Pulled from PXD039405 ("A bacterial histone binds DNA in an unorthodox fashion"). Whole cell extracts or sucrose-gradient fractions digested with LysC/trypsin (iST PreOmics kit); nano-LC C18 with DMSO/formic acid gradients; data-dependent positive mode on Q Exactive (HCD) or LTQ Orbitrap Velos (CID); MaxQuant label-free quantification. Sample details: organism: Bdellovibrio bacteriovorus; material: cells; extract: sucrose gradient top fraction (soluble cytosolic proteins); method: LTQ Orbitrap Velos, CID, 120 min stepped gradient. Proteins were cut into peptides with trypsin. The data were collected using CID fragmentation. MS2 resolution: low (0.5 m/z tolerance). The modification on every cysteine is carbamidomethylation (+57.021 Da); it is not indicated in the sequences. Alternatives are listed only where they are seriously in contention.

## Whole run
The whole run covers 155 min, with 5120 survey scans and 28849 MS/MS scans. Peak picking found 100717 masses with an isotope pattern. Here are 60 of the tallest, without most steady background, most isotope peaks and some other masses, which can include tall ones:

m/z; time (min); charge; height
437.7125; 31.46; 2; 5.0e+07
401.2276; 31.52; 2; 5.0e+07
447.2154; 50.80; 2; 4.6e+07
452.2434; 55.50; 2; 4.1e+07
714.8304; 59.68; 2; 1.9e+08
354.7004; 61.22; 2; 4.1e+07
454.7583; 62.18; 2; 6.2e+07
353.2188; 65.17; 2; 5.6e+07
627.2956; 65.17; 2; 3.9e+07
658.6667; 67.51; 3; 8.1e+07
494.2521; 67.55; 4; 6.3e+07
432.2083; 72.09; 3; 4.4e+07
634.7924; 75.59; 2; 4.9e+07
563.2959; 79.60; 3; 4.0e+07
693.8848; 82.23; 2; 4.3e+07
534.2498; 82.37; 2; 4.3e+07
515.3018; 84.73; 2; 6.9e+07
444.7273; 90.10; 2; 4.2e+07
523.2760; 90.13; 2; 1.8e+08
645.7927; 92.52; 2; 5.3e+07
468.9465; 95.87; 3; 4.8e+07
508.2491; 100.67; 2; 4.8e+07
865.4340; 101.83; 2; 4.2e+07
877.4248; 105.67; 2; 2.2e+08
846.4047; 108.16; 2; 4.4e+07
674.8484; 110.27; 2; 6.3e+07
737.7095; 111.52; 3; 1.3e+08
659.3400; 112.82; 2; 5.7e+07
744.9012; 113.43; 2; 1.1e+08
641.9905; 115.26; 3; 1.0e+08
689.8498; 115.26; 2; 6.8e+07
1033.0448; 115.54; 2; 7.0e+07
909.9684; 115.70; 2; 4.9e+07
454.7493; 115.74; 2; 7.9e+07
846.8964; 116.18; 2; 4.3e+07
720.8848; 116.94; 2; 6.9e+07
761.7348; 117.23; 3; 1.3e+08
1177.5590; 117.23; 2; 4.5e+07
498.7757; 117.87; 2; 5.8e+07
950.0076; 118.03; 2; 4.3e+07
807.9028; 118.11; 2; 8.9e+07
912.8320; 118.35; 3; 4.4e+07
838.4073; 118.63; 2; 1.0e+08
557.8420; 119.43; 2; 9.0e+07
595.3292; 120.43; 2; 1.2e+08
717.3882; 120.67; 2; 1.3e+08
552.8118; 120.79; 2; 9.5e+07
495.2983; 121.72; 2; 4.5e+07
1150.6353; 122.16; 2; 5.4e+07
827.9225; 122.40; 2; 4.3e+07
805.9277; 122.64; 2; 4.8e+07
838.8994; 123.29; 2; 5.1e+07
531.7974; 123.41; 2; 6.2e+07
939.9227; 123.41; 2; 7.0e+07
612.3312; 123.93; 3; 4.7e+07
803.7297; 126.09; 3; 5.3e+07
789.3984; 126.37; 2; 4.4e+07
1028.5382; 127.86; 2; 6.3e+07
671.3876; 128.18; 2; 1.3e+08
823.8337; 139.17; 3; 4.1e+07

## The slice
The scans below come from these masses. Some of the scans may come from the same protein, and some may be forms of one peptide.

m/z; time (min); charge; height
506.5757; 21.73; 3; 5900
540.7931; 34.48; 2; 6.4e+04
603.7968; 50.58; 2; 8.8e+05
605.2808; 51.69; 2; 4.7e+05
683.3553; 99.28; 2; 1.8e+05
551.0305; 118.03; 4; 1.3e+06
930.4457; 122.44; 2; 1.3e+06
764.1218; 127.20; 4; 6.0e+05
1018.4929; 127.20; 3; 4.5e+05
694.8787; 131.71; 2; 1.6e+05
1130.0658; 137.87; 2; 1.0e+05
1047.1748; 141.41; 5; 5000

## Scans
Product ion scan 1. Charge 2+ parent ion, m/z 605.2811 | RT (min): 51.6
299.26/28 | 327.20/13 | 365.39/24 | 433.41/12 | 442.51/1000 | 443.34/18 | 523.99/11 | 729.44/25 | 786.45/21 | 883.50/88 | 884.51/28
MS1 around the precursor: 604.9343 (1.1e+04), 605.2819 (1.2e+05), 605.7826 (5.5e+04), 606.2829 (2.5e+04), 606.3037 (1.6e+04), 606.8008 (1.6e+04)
Possible identities:
1. YYPGPSPGSER (prob. 90%)
What each peak is: [(729.44, "y7+"), (365.39, "y7++"), (786.45, "y8+"), (883.50, "y9+"), (442.51, "y9++"), (327.20, "b2+"), (299.26, "a2+"), (884.51, "y9+ isotope")]

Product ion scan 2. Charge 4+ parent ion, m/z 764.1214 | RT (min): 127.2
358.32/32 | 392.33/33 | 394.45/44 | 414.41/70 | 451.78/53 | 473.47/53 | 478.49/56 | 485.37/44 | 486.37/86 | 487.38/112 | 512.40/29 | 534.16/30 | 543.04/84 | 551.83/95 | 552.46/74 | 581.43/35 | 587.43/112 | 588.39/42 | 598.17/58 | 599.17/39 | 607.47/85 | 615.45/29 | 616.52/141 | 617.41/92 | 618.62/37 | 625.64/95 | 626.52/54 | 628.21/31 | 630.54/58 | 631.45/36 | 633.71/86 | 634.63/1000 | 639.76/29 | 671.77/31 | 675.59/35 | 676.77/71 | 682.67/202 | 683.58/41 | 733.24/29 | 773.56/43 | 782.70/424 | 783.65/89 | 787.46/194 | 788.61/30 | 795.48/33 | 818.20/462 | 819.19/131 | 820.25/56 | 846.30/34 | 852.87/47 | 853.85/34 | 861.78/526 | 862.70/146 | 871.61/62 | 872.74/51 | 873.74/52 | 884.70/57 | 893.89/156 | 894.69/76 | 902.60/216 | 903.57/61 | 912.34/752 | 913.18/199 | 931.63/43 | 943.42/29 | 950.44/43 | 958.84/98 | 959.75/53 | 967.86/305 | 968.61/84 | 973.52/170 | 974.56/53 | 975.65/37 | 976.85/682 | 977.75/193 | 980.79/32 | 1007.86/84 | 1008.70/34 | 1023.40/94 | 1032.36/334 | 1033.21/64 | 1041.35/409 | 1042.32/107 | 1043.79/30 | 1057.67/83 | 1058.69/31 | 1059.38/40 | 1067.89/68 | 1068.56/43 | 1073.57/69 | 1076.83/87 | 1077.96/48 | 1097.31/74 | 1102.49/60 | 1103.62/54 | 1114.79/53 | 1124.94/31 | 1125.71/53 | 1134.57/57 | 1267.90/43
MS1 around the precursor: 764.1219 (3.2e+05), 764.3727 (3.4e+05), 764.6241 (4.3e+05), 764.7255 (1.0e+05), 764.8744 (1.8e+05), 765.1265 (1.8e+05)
Possible identities:
1. SRLETAEDAEETSAVTLYEDLIGFHEK (prob. 99%)
What each peak is: [(617.41, "y5+"), (682.67, "y11++"), (782.70, "y13++"), (818.20, "y14++"), (861.78, "y15++"), (912.34, "y16++"), (976.85, "y17++"), (1041.35, "y18++"), (1076.83, "y19++"), (486.37, "b4+"), (587.43, "b5+"), (787.46, "b7+"), (973.52, "b9+"), (487.38, "b9++"), (551.83, "b10++"), (616.52, "b11++"), (795.48, "b15++"), (902.60, "b8+ or b17++"), (588.39, "b5+ isotope"), (788.61, "b7+ isotope"), (974.56, "b9+ isotope")]

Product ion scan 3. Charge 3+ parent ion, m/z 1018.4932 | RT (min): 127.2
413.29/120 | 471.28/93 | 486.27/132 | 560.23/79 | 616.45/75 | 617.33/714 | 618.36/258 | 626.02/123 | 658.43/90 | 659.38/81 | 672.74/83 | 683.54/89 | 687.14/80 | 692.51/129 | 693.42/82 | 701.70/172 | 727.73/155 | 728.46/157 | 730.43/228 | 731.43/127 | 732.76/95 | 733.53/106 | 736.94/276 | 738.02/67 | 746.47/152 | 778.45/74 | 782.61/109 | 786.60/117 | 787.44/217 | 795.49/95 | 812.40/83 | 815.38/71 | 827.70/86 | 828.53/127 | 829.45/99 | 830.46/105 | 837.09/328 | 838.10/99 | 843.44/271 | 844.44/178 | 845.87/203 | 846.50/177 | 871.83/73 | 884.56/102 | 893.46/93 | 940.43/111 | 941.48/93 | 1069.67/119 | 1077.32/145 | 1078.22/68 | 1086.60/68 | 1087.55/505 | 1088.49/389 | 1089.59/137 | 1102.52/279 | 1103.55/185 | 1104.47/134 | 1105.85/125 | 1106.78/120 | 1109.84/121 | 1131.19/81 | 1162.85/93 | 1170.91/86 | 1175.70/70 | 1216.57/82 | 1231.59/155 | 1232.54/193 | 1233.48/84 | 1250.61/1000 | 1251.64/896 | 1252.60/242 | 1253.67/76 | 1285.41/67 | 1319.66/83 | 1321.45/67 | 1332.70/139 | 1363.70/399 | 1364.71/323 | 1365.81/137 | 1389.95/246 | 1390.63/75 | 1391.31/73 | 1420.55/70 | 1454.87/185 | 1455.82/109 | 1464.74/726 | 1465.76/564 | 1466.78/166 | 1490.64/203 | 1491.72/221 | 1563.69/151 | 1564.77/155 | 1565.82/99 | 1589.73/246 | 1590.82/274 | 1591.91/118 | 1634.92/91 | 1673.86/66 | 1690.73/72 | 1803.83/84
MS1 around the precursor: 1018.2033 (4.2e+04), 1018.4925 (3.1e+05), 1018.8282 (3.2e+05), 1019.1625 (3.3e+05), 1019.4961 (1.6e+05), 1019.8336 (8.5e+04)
The same neutral mass as scan 2, in a different charge state and at about the same time. The peaks in common include scan 2's b4+, b7+, b11++, b15++, y5+ and y13++.
Possible identities:
1. SRLETAEDAEETSAVTLYEDLIGFHEK (prob. 99%)
What each peak is: [(413.29, "y3+"), (560.23, "y4+"), (617.33, "y5+"), (730.43, "y6+"), (843.44, "y7+"), (1087.55, "y9+"), (1250.61, "y10+"), (626.02, "y10++"), (1363.70, "y11+"), (1464.74, "y12+"), (1563.69, "y13+"), (782.61, "y13++"), (1634.92, "y14+"), (486.27, "b4+"), (658.43, "b6+"), (787.44, "b7+"), (1102.52, "b10+"), (1231.59, "b11+"), (616.45, "b11++"), (1332.70, "b12+"), (1490.64, "b14+"), (1589.73, "b15+"), (795.49, "b15++"), (1690.73, "b16+"), (845.87, "b16++"), (1803.83, "b17+"), (1162.85, "b21++"), (1321.45, "b24++"), (1389.95, "b25++"), (736.94, "b14-H2O++"), (786.60, "b15-H2O++"), (1673.86, "b16-NH3+"), (837.09, "b16-H2O++"), (893.46, "b17-H2O++"), (618.36, "y5+ isotope"), (731.43, "y6+ isotope"), (844.44, "y7+ isotope"), (1088.49, "y9+ isotope"), (1103.55, "b10+ isotope"), (1251.64, "y10+ isotope"), (1364.71, "y11+ isotope"), (1465.76, "y12+ isotope"), (1491.72, "b14+ isotope"), (1564.77, "y13+ isotope"), (1590.82, "b15+ isotope")]

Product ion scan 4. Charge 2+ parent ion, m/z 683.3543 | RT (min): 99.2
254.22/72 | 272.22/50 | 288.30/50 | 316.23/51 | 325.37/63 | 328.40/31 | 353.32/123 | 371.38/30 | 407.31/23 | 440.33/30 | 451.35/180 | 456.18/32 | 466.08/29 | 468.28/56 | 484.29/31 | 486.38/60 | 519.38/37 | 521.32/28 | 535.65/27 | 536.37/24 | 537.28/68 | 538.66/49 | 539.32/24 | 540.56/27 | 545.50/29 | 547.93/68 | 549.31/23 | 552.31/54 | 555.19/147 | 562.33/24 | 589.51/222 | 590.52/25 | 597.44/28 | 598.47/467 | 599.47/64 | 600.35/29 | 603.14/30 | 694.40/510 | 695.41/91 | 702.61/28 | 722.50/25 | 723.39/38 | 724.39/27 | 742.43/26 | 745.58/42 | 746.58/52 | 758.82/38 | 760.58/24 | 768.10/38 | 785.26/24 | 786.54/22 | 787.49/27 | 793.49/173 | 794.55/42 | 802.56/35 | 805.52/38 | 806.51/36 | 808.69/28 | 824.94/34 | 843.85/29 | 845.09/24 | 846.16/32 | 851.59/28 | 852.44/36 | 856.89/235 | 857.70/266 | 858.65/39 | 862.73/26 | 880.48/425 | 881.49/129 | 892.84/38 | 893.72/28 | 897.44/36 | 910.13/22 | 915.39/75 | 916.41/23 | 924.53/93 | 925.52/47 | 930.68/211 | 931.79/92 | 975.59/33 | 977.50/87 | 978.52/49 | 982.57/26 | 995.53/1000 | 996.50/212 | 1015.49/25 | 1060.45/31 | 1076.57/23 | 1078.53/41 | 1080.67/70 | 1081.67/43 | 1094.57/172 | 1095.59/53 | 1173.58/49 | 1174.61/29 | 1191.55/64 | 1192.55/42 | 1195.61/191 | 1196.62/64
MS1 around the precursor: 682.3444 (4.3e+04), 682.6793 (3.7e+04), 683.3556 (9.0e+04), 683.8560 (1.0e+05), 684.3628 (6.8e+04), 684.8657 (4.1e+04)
Possible identities:
1. AVTVDSVNEYIR (prob. 99%)
What each peak is: [(288.30, "y2+"), (451.35, "y3+"), (694.40, "y5+"), (793.49, "y6+"), (880.48, "y7+"), (995.53, "y8+"), (1094.57, "y9+"), (1195.61, "y10+"), (598.47, "y10++"), (272.22, "b3+"), (486.38, "b5+"), (915.39, "b9+"), (1078.53, "b10+"), (1191.55, "b11+"), (562.33, "y4-H2O+"), (977.50, "y8-H2O+"), (1076.57, "y9-H2O+"), (589.51, "y10-H2O++"), (254.22, "b3-H2O+"), (353.32, "b4-H2O+"), (468.28, "b5-H2O+"), (555.19, "b6-H2O+"), (897.44, "b9-H2O+"), (1060.45, "b10-H2O+"), (1173.58, "b11-H2O+"), (695.41, "y5+ isotope"), (794.55, "y6+ isotope"), (881.49, "y7+ isotope"), (916.41, "b9+ isotope"), (996.50, "y8+ isotope"), (1095.59, "y9+ isotope"), (1192.55, "b11+ isotope"), (1196.62, "y10+ isotope")]

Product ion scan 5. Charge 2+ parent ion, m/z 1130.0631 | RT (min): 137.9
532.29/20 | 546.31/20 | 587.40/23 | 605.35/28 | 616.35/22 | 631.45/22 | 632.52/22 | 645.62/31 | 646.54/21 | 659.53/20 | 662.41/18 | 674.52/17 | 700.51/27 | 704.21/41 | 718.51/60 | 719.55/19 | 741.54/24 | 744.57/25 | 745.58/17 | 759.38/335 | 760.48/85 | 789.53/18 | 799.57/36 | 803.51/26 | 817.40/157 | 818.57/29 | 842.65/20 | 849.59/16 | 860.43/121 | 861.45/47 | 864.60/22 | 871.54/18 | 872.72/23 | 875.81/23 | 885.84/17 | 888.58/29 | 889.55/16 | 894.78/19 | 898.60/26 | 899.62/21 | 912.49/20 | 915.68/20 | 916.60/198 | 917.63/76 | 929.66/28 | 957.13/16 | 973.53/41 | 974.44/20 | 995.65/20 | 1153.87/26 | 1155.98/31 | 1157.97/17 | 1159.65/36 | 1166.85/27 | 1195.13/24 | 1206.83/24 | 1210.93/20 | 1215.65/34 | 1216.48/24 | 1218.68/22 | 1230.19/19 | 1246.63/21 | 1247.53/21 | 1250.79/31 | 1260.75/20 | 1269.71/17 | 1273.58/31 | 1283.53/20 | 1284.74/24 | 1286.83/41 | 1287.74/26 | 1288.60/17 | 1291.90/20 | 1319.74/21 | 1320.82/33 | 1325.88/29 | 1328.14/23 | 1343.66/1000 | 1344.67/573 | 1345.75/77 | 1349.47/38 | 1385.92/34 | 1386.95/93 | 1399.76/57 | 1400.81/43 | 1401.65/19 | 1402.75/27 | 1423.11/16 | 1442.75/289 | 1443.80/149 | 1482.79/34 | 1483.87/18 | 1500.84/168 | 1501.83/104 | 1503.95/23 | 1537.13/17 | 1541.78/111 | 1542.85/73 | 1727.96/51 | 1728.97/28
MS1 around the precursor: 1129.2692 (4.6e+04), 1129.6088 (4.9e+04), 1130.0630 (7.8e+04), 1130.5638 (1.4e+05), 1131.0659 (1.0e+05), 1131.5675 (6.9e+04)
Possible identities:
1. LVGDFWVVPSWLTPPEECK (prob. 99%)
What each peak is: [(759.38, "y6+"), (860.43, "y7+"), (973.53, "y8+"), (1159.65, "y9+"), (1246.63, "y10+"), (1343.66, "y11+"), (1442.75, "y12+"), (1541.78, "y13+"), (1727.96, "y14+"), (864.60, "y14++"), (718.51, "b6+"), (817.40, "b7+"), (916.60, "b8+"), (1286.83, "b11+"), (1399.76, "b12+"), (1500.84, "b13+"), (898.60, "b8-H2O+"), (1482.79, "b13-H2O+"), (888.58, "a8+"), (719.55, "b6+ isotope"), (760.48, "y6+ isotope"), (818.57, "b7+ isotope"), (861.45, "y7+ isotope"), (917.63, "b8+ isotope"), (974.44, "y8+ isotope"), (1287.74, "b11+ isotope"), (1344.67, "y11+ isotope"), (1400.81, "b12+ isotope"), (1443.80, "y12+ isotope"), (1483.87, "b13-H2O+ isotope"), (1501.83, "b13+ isotope"), (1542.85, "y13+ isotope"), (1728.97, "y14+ isotope")]

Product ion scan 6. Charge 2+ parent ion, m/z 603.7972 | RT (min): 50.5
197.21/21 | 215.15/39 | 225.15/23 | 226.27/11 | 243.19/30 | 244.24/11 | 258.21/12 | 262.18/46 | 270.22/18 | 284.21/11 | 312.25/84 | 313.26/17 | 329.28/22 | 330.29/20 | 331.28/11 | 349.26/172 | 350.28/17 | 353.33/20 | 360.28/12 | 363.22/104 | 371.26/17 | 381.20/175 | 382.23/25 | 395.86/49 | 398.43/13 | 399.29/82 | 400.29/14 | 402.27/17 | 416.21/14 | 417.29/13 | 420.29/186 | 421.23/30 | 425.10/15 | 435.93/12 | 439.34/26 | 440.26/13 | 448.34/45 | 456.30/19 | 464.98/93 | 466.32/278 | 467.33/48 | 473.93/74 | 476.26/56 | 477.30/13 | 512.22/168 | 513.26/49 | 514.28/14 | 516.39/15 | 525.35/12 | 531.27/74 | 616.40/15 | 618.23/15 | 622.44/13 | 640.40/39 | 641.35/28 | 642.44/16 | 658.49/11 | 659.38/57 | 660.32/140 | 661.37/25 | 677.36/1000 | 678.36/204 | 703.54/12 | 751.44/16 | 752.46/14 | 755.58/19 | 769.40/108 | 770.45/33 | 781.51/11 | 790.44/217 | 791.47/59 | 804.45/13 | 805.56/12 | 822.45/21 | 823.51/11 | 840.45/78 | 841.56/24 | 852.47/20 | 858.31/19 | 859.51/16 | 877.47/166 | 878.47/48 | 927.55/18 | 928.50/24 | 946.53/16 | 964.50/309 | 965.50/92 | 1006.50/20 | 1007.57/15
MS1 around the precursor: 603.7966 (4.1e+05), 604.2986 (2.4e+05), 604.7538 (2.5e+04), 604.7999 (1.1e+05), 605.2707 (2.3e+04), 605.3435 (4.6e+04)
Possible identities:
1. ELSSIQEASDK (prob. 99%)
What each peak is: [(262.18, "y2+"), (349.26, "y3+"), (420.29, "y4+"), (677.36, "y6+"), (790.44, "y7+"), (395.86, "y7++"), (877.47, "y8+"), (439.34, "y8++"), (964.50, "y9+"), (243.19, "b2+"), (531.27, "y5-H2O+"), (659.38, "y6-H2O+"), (660.32, "y6-NH3+"), (225.15, "b2-H2O+"), (312.25, "b3-H2O+"), (399.29, "b4-H2O+"), (512.22, "b5-H2O+"), (640.40, "b6-H2O+"), (769.40, "b7-H2O+"), (840.45, "b8-H2O+"), (928.50, "b9-NH3+"), (215.15, "a2+"), (350.28, "y3+ isotope"), (400.29, "b4-H2O+ isotope"), (421.23, "y4+ isotope"), (513.26, "b5-H2O+ isotope"), (661.37, "y6-NH3+ isotope"), (678.36, "y6+ isotope"), (791.47, "y7+ isotope"), (878.47, "y8+ isotope"), (965.50, "y9+ isotope")]

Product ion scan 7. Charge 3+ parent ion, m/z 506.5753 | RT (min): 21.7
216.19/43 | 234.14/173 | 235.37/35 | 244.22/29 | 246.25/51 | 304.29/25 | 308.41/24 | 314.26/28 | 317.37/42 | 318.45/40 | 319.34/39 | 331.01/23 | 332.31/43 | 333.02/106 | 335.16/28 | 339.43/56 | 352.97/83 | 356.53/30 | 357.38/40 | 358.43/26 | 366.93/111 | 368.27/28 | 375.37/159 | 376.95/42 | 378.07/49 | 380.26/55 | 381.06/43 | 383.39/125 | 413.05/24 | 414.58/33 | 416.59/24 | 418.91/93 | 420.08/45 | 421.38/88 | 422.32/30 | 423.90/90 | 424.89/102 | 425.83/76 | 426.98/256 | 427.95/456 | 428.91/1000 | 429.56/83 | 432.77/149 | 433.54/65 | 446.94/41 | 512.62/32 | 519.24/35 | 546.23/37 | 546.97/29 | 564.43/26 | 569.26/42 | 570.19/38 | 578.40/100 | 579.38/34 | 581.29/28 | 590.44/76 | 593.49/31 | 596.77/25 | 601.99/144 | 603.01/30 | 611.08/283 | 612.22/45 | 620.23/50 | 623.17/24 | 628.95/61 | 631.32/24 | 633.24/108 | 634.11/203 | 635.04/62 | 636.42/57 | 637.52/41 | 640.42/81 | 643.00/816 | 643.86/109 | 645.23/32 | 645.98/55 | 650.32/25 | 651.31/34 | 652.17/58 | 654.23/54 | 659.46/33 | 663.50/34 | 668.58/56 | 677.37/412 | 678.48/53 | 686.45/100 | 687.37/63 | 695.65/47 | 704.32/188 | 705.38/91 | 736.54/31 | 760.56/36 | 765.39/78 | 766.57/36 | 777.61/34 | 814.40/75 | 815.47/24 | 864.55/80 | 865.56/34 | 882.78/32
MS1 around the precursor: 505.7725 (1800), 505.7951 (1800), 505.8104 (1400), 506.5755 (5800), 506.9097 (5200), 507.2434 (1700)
Possible identities:
1. M[Oxidation]RSQNAHSLNESK (prob. 99%)
What each peak is: [(234.14, "y2+"), (677.37, "y6+"), (814.40, "y7+"), (519.24, "b4+"), (633.24, "b5+"), (704.32, "b6+"), (352.97, "b6++"), (421.38, "b7++"), (578.40, "b10++"), (643.00, "b11++"), (428.91, "b11+++"), (678.48, "y6+ isotope"), (705.38, "b6+ isotope"), (815.47, "y7+ isotope")]

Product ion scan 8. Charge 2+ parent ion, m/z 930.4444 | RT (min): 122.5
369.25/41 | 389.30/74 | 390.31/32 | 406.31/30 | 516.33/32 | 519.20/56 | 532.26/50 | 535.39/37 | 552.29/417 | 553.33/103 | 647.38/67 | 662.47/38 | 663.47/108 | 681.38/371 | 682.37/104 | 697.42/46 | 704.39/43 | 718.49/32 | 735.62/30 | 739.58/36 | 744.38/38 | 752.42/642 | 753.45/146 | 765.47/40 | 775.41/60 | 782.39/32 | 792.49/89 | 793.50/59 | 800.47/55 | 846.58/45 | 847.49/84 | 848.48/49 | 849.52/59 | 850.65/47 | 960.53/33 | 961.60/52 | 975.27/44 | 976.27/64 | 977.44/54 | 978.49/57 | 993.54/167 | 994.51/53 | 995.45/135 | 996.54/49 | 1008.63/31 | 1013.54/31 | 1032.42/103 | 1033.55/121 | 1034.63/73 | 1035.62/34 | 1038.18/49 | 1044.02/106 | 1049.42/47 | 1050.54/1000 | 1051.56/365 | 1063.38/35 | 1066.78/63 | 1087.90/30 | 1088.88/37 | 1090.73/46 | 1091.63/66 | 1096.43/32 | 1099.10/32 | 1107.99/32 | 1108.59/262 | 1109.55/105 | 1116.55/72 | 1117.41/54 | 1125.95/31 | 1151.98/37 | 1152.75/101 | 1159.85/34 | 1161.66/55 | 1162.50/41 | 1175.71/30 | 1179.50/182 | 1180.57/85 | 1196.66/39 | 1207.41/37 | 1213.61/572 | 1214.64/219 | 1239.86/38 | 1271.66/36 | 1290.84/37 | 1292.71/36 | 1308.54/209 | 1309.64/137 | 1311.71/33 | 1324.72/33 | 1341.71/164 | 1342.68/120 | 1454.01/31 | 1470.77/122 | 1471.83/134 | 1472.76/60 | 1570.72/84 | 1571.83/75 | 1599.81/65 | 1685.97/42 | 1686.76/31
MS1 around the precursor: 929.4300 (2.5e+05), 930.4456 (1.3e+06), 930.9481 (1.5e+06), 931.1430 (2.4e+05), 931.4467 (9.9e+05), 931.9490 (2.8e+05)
Possible identities:
1. LFEEQYGQLAEYVDR (prob. 99%)
What each peak is: [(389.30, "y3+"), (552.29, "y4+"), (681.38, "y5+"), (752.42, "y6+"), (993.54, "y8+"), (1050.54, "y9+"), (1213.61, "y10+"), (1341.71, "y11+"), (1470.77, "y12+"), (1599.81, "y13+"), (800.47, "y13++"), (519.20, "b4+"), (647.38, "b5+"), (995.45, "b8+"), (1108.59, "b9+"), (1179.50, "b10+"), (1308.54, "b11+"), (1471.83, "b12+"), (1570.72, "b13+"), (847.49, "y7-H2O+"), (1033.55, "y9-NH3+"), (1196.66, "y10-NH3+"), (1324.72, "y11-NH3+"), (792.49, "b6-H2O+"), (978.49, "b8-NH3+"), (1091.63, "b9-NH3+"), (1161.66, "b10-H2O+"), (782.39, "a6+"), (553.33, "y4+ isotope"), (682.37, "y5+ isotope"), (753.45, "y6+ isotope"), (994.51, "y8+ isotope"), (996.54, "b8+ isotope"), (1034.63, "y9-NH3+ isotope"), (1051.56, "y9+ isotope"), (1109.55, "b9+ isotope"), (1180.57, "b10+ isotope"), (1214.64, "y10+ isotope"), (1309.64, "b11+ isotope"), (1342.68, "y11+ isotope"), (1472.76, "b12+ isotope"), (1571.83, "b13+ isotope")]

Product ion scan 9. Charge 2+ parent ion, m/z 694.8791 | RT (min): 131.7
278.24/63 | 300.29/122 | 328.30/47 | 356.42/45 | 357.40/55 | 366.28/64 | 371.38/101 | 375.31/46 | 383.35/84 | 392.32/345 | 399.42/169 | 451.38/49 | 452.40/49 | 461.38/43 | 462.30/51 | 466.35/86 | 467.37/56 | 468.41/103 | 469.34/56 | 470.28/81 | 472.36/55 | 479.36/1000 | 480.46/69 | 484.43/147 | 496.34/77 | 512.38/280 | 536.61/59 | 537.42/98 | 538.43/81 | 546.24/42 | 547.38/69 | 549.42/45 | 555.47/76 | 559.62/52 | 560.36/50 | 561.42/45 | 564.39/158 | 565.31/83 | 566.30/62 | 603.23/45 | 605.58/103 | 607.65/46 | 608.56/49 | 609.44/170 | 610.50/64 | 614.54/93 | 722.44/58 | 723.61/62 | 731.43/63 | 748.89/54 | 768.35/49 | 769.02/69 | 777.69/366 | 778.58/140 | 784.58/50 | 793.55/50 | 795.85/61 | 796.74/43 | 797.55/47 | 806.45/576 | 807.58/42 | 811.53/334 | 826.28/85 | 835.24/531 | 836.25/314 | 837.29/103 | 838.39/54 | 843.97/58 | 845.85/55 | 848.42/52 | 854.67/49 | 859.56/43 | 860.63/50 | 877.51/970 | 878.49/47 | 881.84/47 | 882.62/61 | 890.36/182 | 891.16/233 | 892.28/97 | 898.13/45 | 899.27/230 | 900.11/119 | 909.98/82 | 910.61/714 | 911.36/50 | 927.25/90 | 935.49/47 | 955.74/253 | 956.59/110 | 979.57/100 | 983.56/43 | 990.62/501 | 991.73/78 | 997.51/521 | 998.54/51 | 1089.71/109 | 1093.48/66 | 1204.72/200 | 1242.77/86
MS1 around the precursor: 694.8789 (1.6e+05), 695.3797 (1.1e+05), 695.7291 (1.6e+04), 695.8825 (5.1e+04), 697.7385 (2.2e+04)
Possible identities:
1. ALDVLADLVSNMK (prob. 99%)
What each peak is: [(278.24, "y2+"), (392.32, "y3+"), (479.36, "y4+"), (806.45, "y7+"), (877.51, "y8+"), (990.62, "y9+"), (1089.71, "y10+"), (1204.72, "y11+"), (300.29, "b3+"), (399.42, "b4+"), (512.38, "b5+"), (811.53, "b8+"), (910.61, "b9+"), (997.51, "b10+"), (1242.77, "b12+"), (375.31, "y3-NH3+"), (461.38, "y4-H2O+"), (462.30, "y4-NH3+"), (560.36, "y5-H2O+"), (859.56, "y8-H2O+"), (793.55, "b8-H2O+"), (979.57, "b10-H2O+"), (371.38, "a4+"), (484.43, "a5+"), (555.47, "a6+"), (882.62, "a9+"), (480.46, "y4+ isotope"), (807.58, "y7+ isotope"), (878.49, "y8+ isotope"), (991.73, "y9+ isotope"), (998.54, "b10+ isotope")]

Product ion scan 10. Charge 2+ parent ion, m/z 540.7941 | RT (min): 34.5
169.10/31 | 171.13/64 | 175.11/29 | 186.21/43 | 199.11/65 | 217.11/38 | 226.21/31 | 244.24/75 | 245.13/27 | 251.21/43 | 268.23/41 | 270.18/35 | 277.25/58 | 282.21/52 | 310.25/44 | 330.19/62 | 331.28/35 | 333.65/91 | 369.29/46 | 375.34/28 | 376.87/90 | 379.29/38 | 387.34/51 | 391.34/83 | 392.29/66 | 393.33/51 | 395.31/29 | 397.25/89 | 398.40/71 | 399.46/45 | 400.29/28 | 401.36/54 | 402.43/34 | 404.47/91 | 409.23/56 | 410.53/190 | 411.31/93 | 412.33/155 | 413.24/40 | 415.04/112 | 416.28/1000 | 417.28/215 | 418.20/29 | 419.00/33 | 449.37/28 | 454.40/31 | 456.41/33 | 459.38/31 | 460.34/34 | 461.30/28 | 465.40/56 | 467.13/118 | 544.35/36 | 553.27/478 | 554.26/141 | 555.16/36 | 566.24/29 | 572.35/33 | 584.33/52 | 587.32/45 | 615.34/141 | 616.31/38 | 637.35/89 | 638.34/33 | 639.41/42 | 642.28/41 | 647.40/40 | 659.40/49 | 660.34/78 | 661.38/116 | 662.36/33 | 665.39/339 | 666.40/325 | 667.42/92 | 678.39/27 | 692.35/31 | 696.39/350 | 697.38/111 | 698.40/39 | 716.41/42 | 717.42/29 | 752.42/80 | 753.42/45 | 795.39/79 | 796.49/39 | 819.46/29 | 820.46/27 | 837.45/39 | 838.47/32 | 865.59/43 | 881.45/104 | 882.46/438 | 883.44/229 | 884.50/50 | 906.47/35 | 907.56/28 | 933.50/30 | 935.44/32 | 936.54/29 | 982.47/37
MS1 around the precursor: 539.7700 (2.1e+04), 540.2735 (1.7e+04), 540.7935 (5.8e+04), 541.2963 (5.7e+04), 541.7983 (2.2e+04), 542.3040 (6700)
Possible identities:
1. VVSELHPGSR (prob. 99%)
What each peak is: [(175.11, "y1+"), (416.28, "y4+"), (553.27, "y5+"), (666.40, "y6+"), (795.39, "y7+"), (882.46, "y8+"), (199.11, "b2+"), (665.39, "b6+"), (819.46, "b8+"), (410.53, "b8++"), (906.47, "b9+"), (268.23, "b3-H2O+"), (397.25, "b4-H2O+"), (647.40, "b6-H2O+"), (171.13, "a2+"), (387.34, "a4+"), (637.35, "a6+"), (333.65, "y6++ or b6++"), (417.28, "y4+ isotope"), (554.26, "y5+ isotope"), (667.42, "y6+ isotope"), (796.49, "y7+ isotope"), (883.44, "y8+ isotope")]

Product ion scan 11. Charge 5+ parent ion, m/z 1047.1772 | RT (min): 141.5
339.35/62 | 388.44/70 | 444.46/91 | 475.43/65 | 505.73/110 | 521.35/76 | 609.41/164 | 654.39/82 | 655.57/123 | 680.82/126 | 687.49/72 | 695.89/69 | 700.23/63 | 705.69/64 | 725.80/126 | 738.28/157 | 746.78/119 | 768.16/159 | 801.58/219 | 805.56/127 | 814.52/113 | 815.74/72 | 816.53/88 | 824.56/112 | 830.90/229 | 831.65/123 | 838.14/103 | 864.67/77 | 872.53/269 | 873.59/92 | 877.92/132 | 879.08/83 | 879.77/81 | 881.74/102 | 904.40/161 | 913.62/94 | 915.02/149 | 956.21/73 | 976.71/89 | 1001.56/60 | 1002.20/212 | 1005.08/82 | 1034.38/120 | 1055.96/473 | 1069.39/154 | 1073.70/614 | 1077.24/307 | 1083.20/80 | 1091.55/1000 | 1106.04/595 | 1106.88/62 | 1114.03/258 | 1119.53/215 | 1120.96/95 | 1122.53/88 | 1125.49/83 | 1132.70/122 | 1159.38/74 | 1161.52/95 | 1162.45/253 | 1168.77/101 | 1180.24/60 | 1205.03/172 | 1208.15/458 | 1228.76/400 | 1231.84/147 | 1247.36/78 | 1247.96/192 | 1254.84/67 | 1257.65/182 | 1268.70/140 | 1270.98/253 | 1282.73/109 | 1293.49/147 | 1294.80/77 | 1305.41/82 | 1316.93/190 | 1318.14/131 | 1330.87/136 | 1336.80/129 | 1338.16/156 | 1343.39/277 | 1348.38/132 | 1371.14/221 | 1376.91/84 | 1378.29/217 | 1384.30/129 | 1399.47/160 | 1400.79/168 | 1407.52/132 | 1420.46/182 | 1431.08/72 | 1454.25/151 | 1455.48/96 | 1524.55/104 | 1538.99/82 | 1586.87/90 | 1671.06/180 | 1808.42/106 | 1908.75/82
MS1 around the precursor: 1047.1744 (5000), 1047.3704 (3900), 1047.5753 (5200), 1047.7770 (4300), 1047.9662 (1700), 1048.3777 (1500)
Possible identities: unidentified

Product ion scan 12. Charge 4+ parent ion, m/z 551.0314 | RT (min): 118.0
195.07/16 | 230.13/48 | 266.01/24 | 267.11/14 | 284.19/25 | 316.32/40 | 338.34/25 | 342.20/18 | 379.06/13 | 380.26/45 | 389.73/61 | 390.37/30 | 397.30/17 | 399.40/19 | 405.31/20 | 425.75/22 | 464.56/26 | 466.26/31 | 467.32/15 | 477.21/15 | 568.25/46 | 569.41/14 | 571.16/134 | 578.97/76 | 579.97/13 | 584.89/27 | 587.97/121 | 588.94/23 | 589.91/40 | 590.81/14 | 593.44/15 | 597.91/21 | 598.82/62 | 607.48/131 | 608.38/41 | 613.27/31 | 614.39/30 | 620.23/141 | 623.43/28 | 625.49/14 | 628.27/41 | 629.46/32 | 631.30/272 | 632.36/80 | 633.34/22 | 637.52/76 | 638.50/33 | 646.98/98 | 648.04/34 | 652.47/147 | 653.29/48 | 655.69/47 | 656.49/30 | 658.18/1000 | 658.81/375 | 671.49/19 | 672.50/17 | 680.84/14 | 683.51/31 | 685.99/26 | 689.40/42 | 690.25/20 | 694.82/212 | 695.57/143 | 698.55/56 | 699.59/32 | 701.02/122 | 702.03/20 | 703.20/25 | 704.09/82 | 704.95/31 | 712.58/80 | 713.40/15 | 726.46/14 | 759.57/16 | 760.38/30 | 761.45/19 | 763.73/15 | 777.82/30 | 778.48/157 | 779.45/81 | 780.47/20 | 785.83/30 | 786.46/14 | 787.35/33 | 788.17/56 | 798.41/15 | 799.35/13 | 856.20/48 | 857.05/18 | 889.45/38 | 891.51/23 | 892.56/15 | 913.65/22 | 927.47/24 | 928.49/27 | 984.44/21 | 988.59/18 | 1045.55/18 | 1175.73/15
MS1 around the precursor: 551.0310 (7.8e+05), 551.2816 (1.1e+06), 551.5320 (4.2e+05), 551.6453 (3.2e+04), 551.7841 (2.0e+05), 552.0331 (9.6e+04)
Possible identities:
1. TQNFHWNVEGPLFFSLHK (prob. 99%)
What each peak is: [(284.19, "y2+"), (631.30, "y5+"), (778.48, "y6+"), (891.51, "y7+"), (587.97, "y10++"), (637.52, "y11++"), (856.20, "y14++"), (571.16, "y14+++"), (620.23, "y15+++"), (658.18, "y16+++"), (701.02, "y17+++"), (230.13, "b2+"), (628.27, "b5+"), (928.49, "b7+"), (607.48, "b10++"), (712.58, "b12++"), (380.26, "y3-NH3+"), (466.26, "y4-H2O+"), (760.38, "y6-H2O+"), (646.98, "b11-H2O++"), (694.82, "y12++ or y17-H2O+++"), (632.36, "y5+ isotope"), (761.45, "y6-H2O+ isotope"), (779.45, "y6+ isotope"), (892.56, "y7+ isotope")]

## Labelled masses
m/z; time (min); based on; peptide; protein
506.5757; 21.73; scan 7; M[Oxidation]RSQNAHSLNESK; dps
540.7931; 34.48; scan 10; VVSELHPGSR; pepR
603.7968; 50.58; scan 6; ELSSIQEASDK; dps
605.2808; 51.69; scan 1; YYPGPSPGSER; ycjI
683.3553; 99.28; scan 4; AVTVDSVNEYIR; pepR
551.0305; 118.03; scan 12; TQNFHWNVEGPLFFSLHK; dps
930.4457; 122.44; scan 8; LFEEQYGQLAEYVDR; dps
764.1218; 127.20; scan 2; SRLETAEDAEETSAVTLYEDLIGFHEK; dps
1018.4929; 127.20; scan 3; SRLETAEDAEETSAVTLYEDLIGFHEK; dps
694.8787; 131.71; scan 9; ALDVLADLVSNMK; pepR
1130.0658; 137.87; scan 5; LVGDFWVVPSWLTPPEECK; prmA
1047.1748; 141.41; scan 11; unknown; -

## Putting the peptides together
- Scans 2, 3, 6, 7, 8 and 12: 5 peptides of Putative DNA protection during starvation or oxydative stress transcription regulator protein (dps, Q6MJZ6). These scans cover residues 1-13, 46-78, 99-109 and 132-158 of its 168 residues.
- Scans 4, 9 and 10: 3 peptides of Probable zinc proteinase (pepR, Q6MMS1). These scans cover residues 16-25, 101-113 and 382-393 of its 422 residues.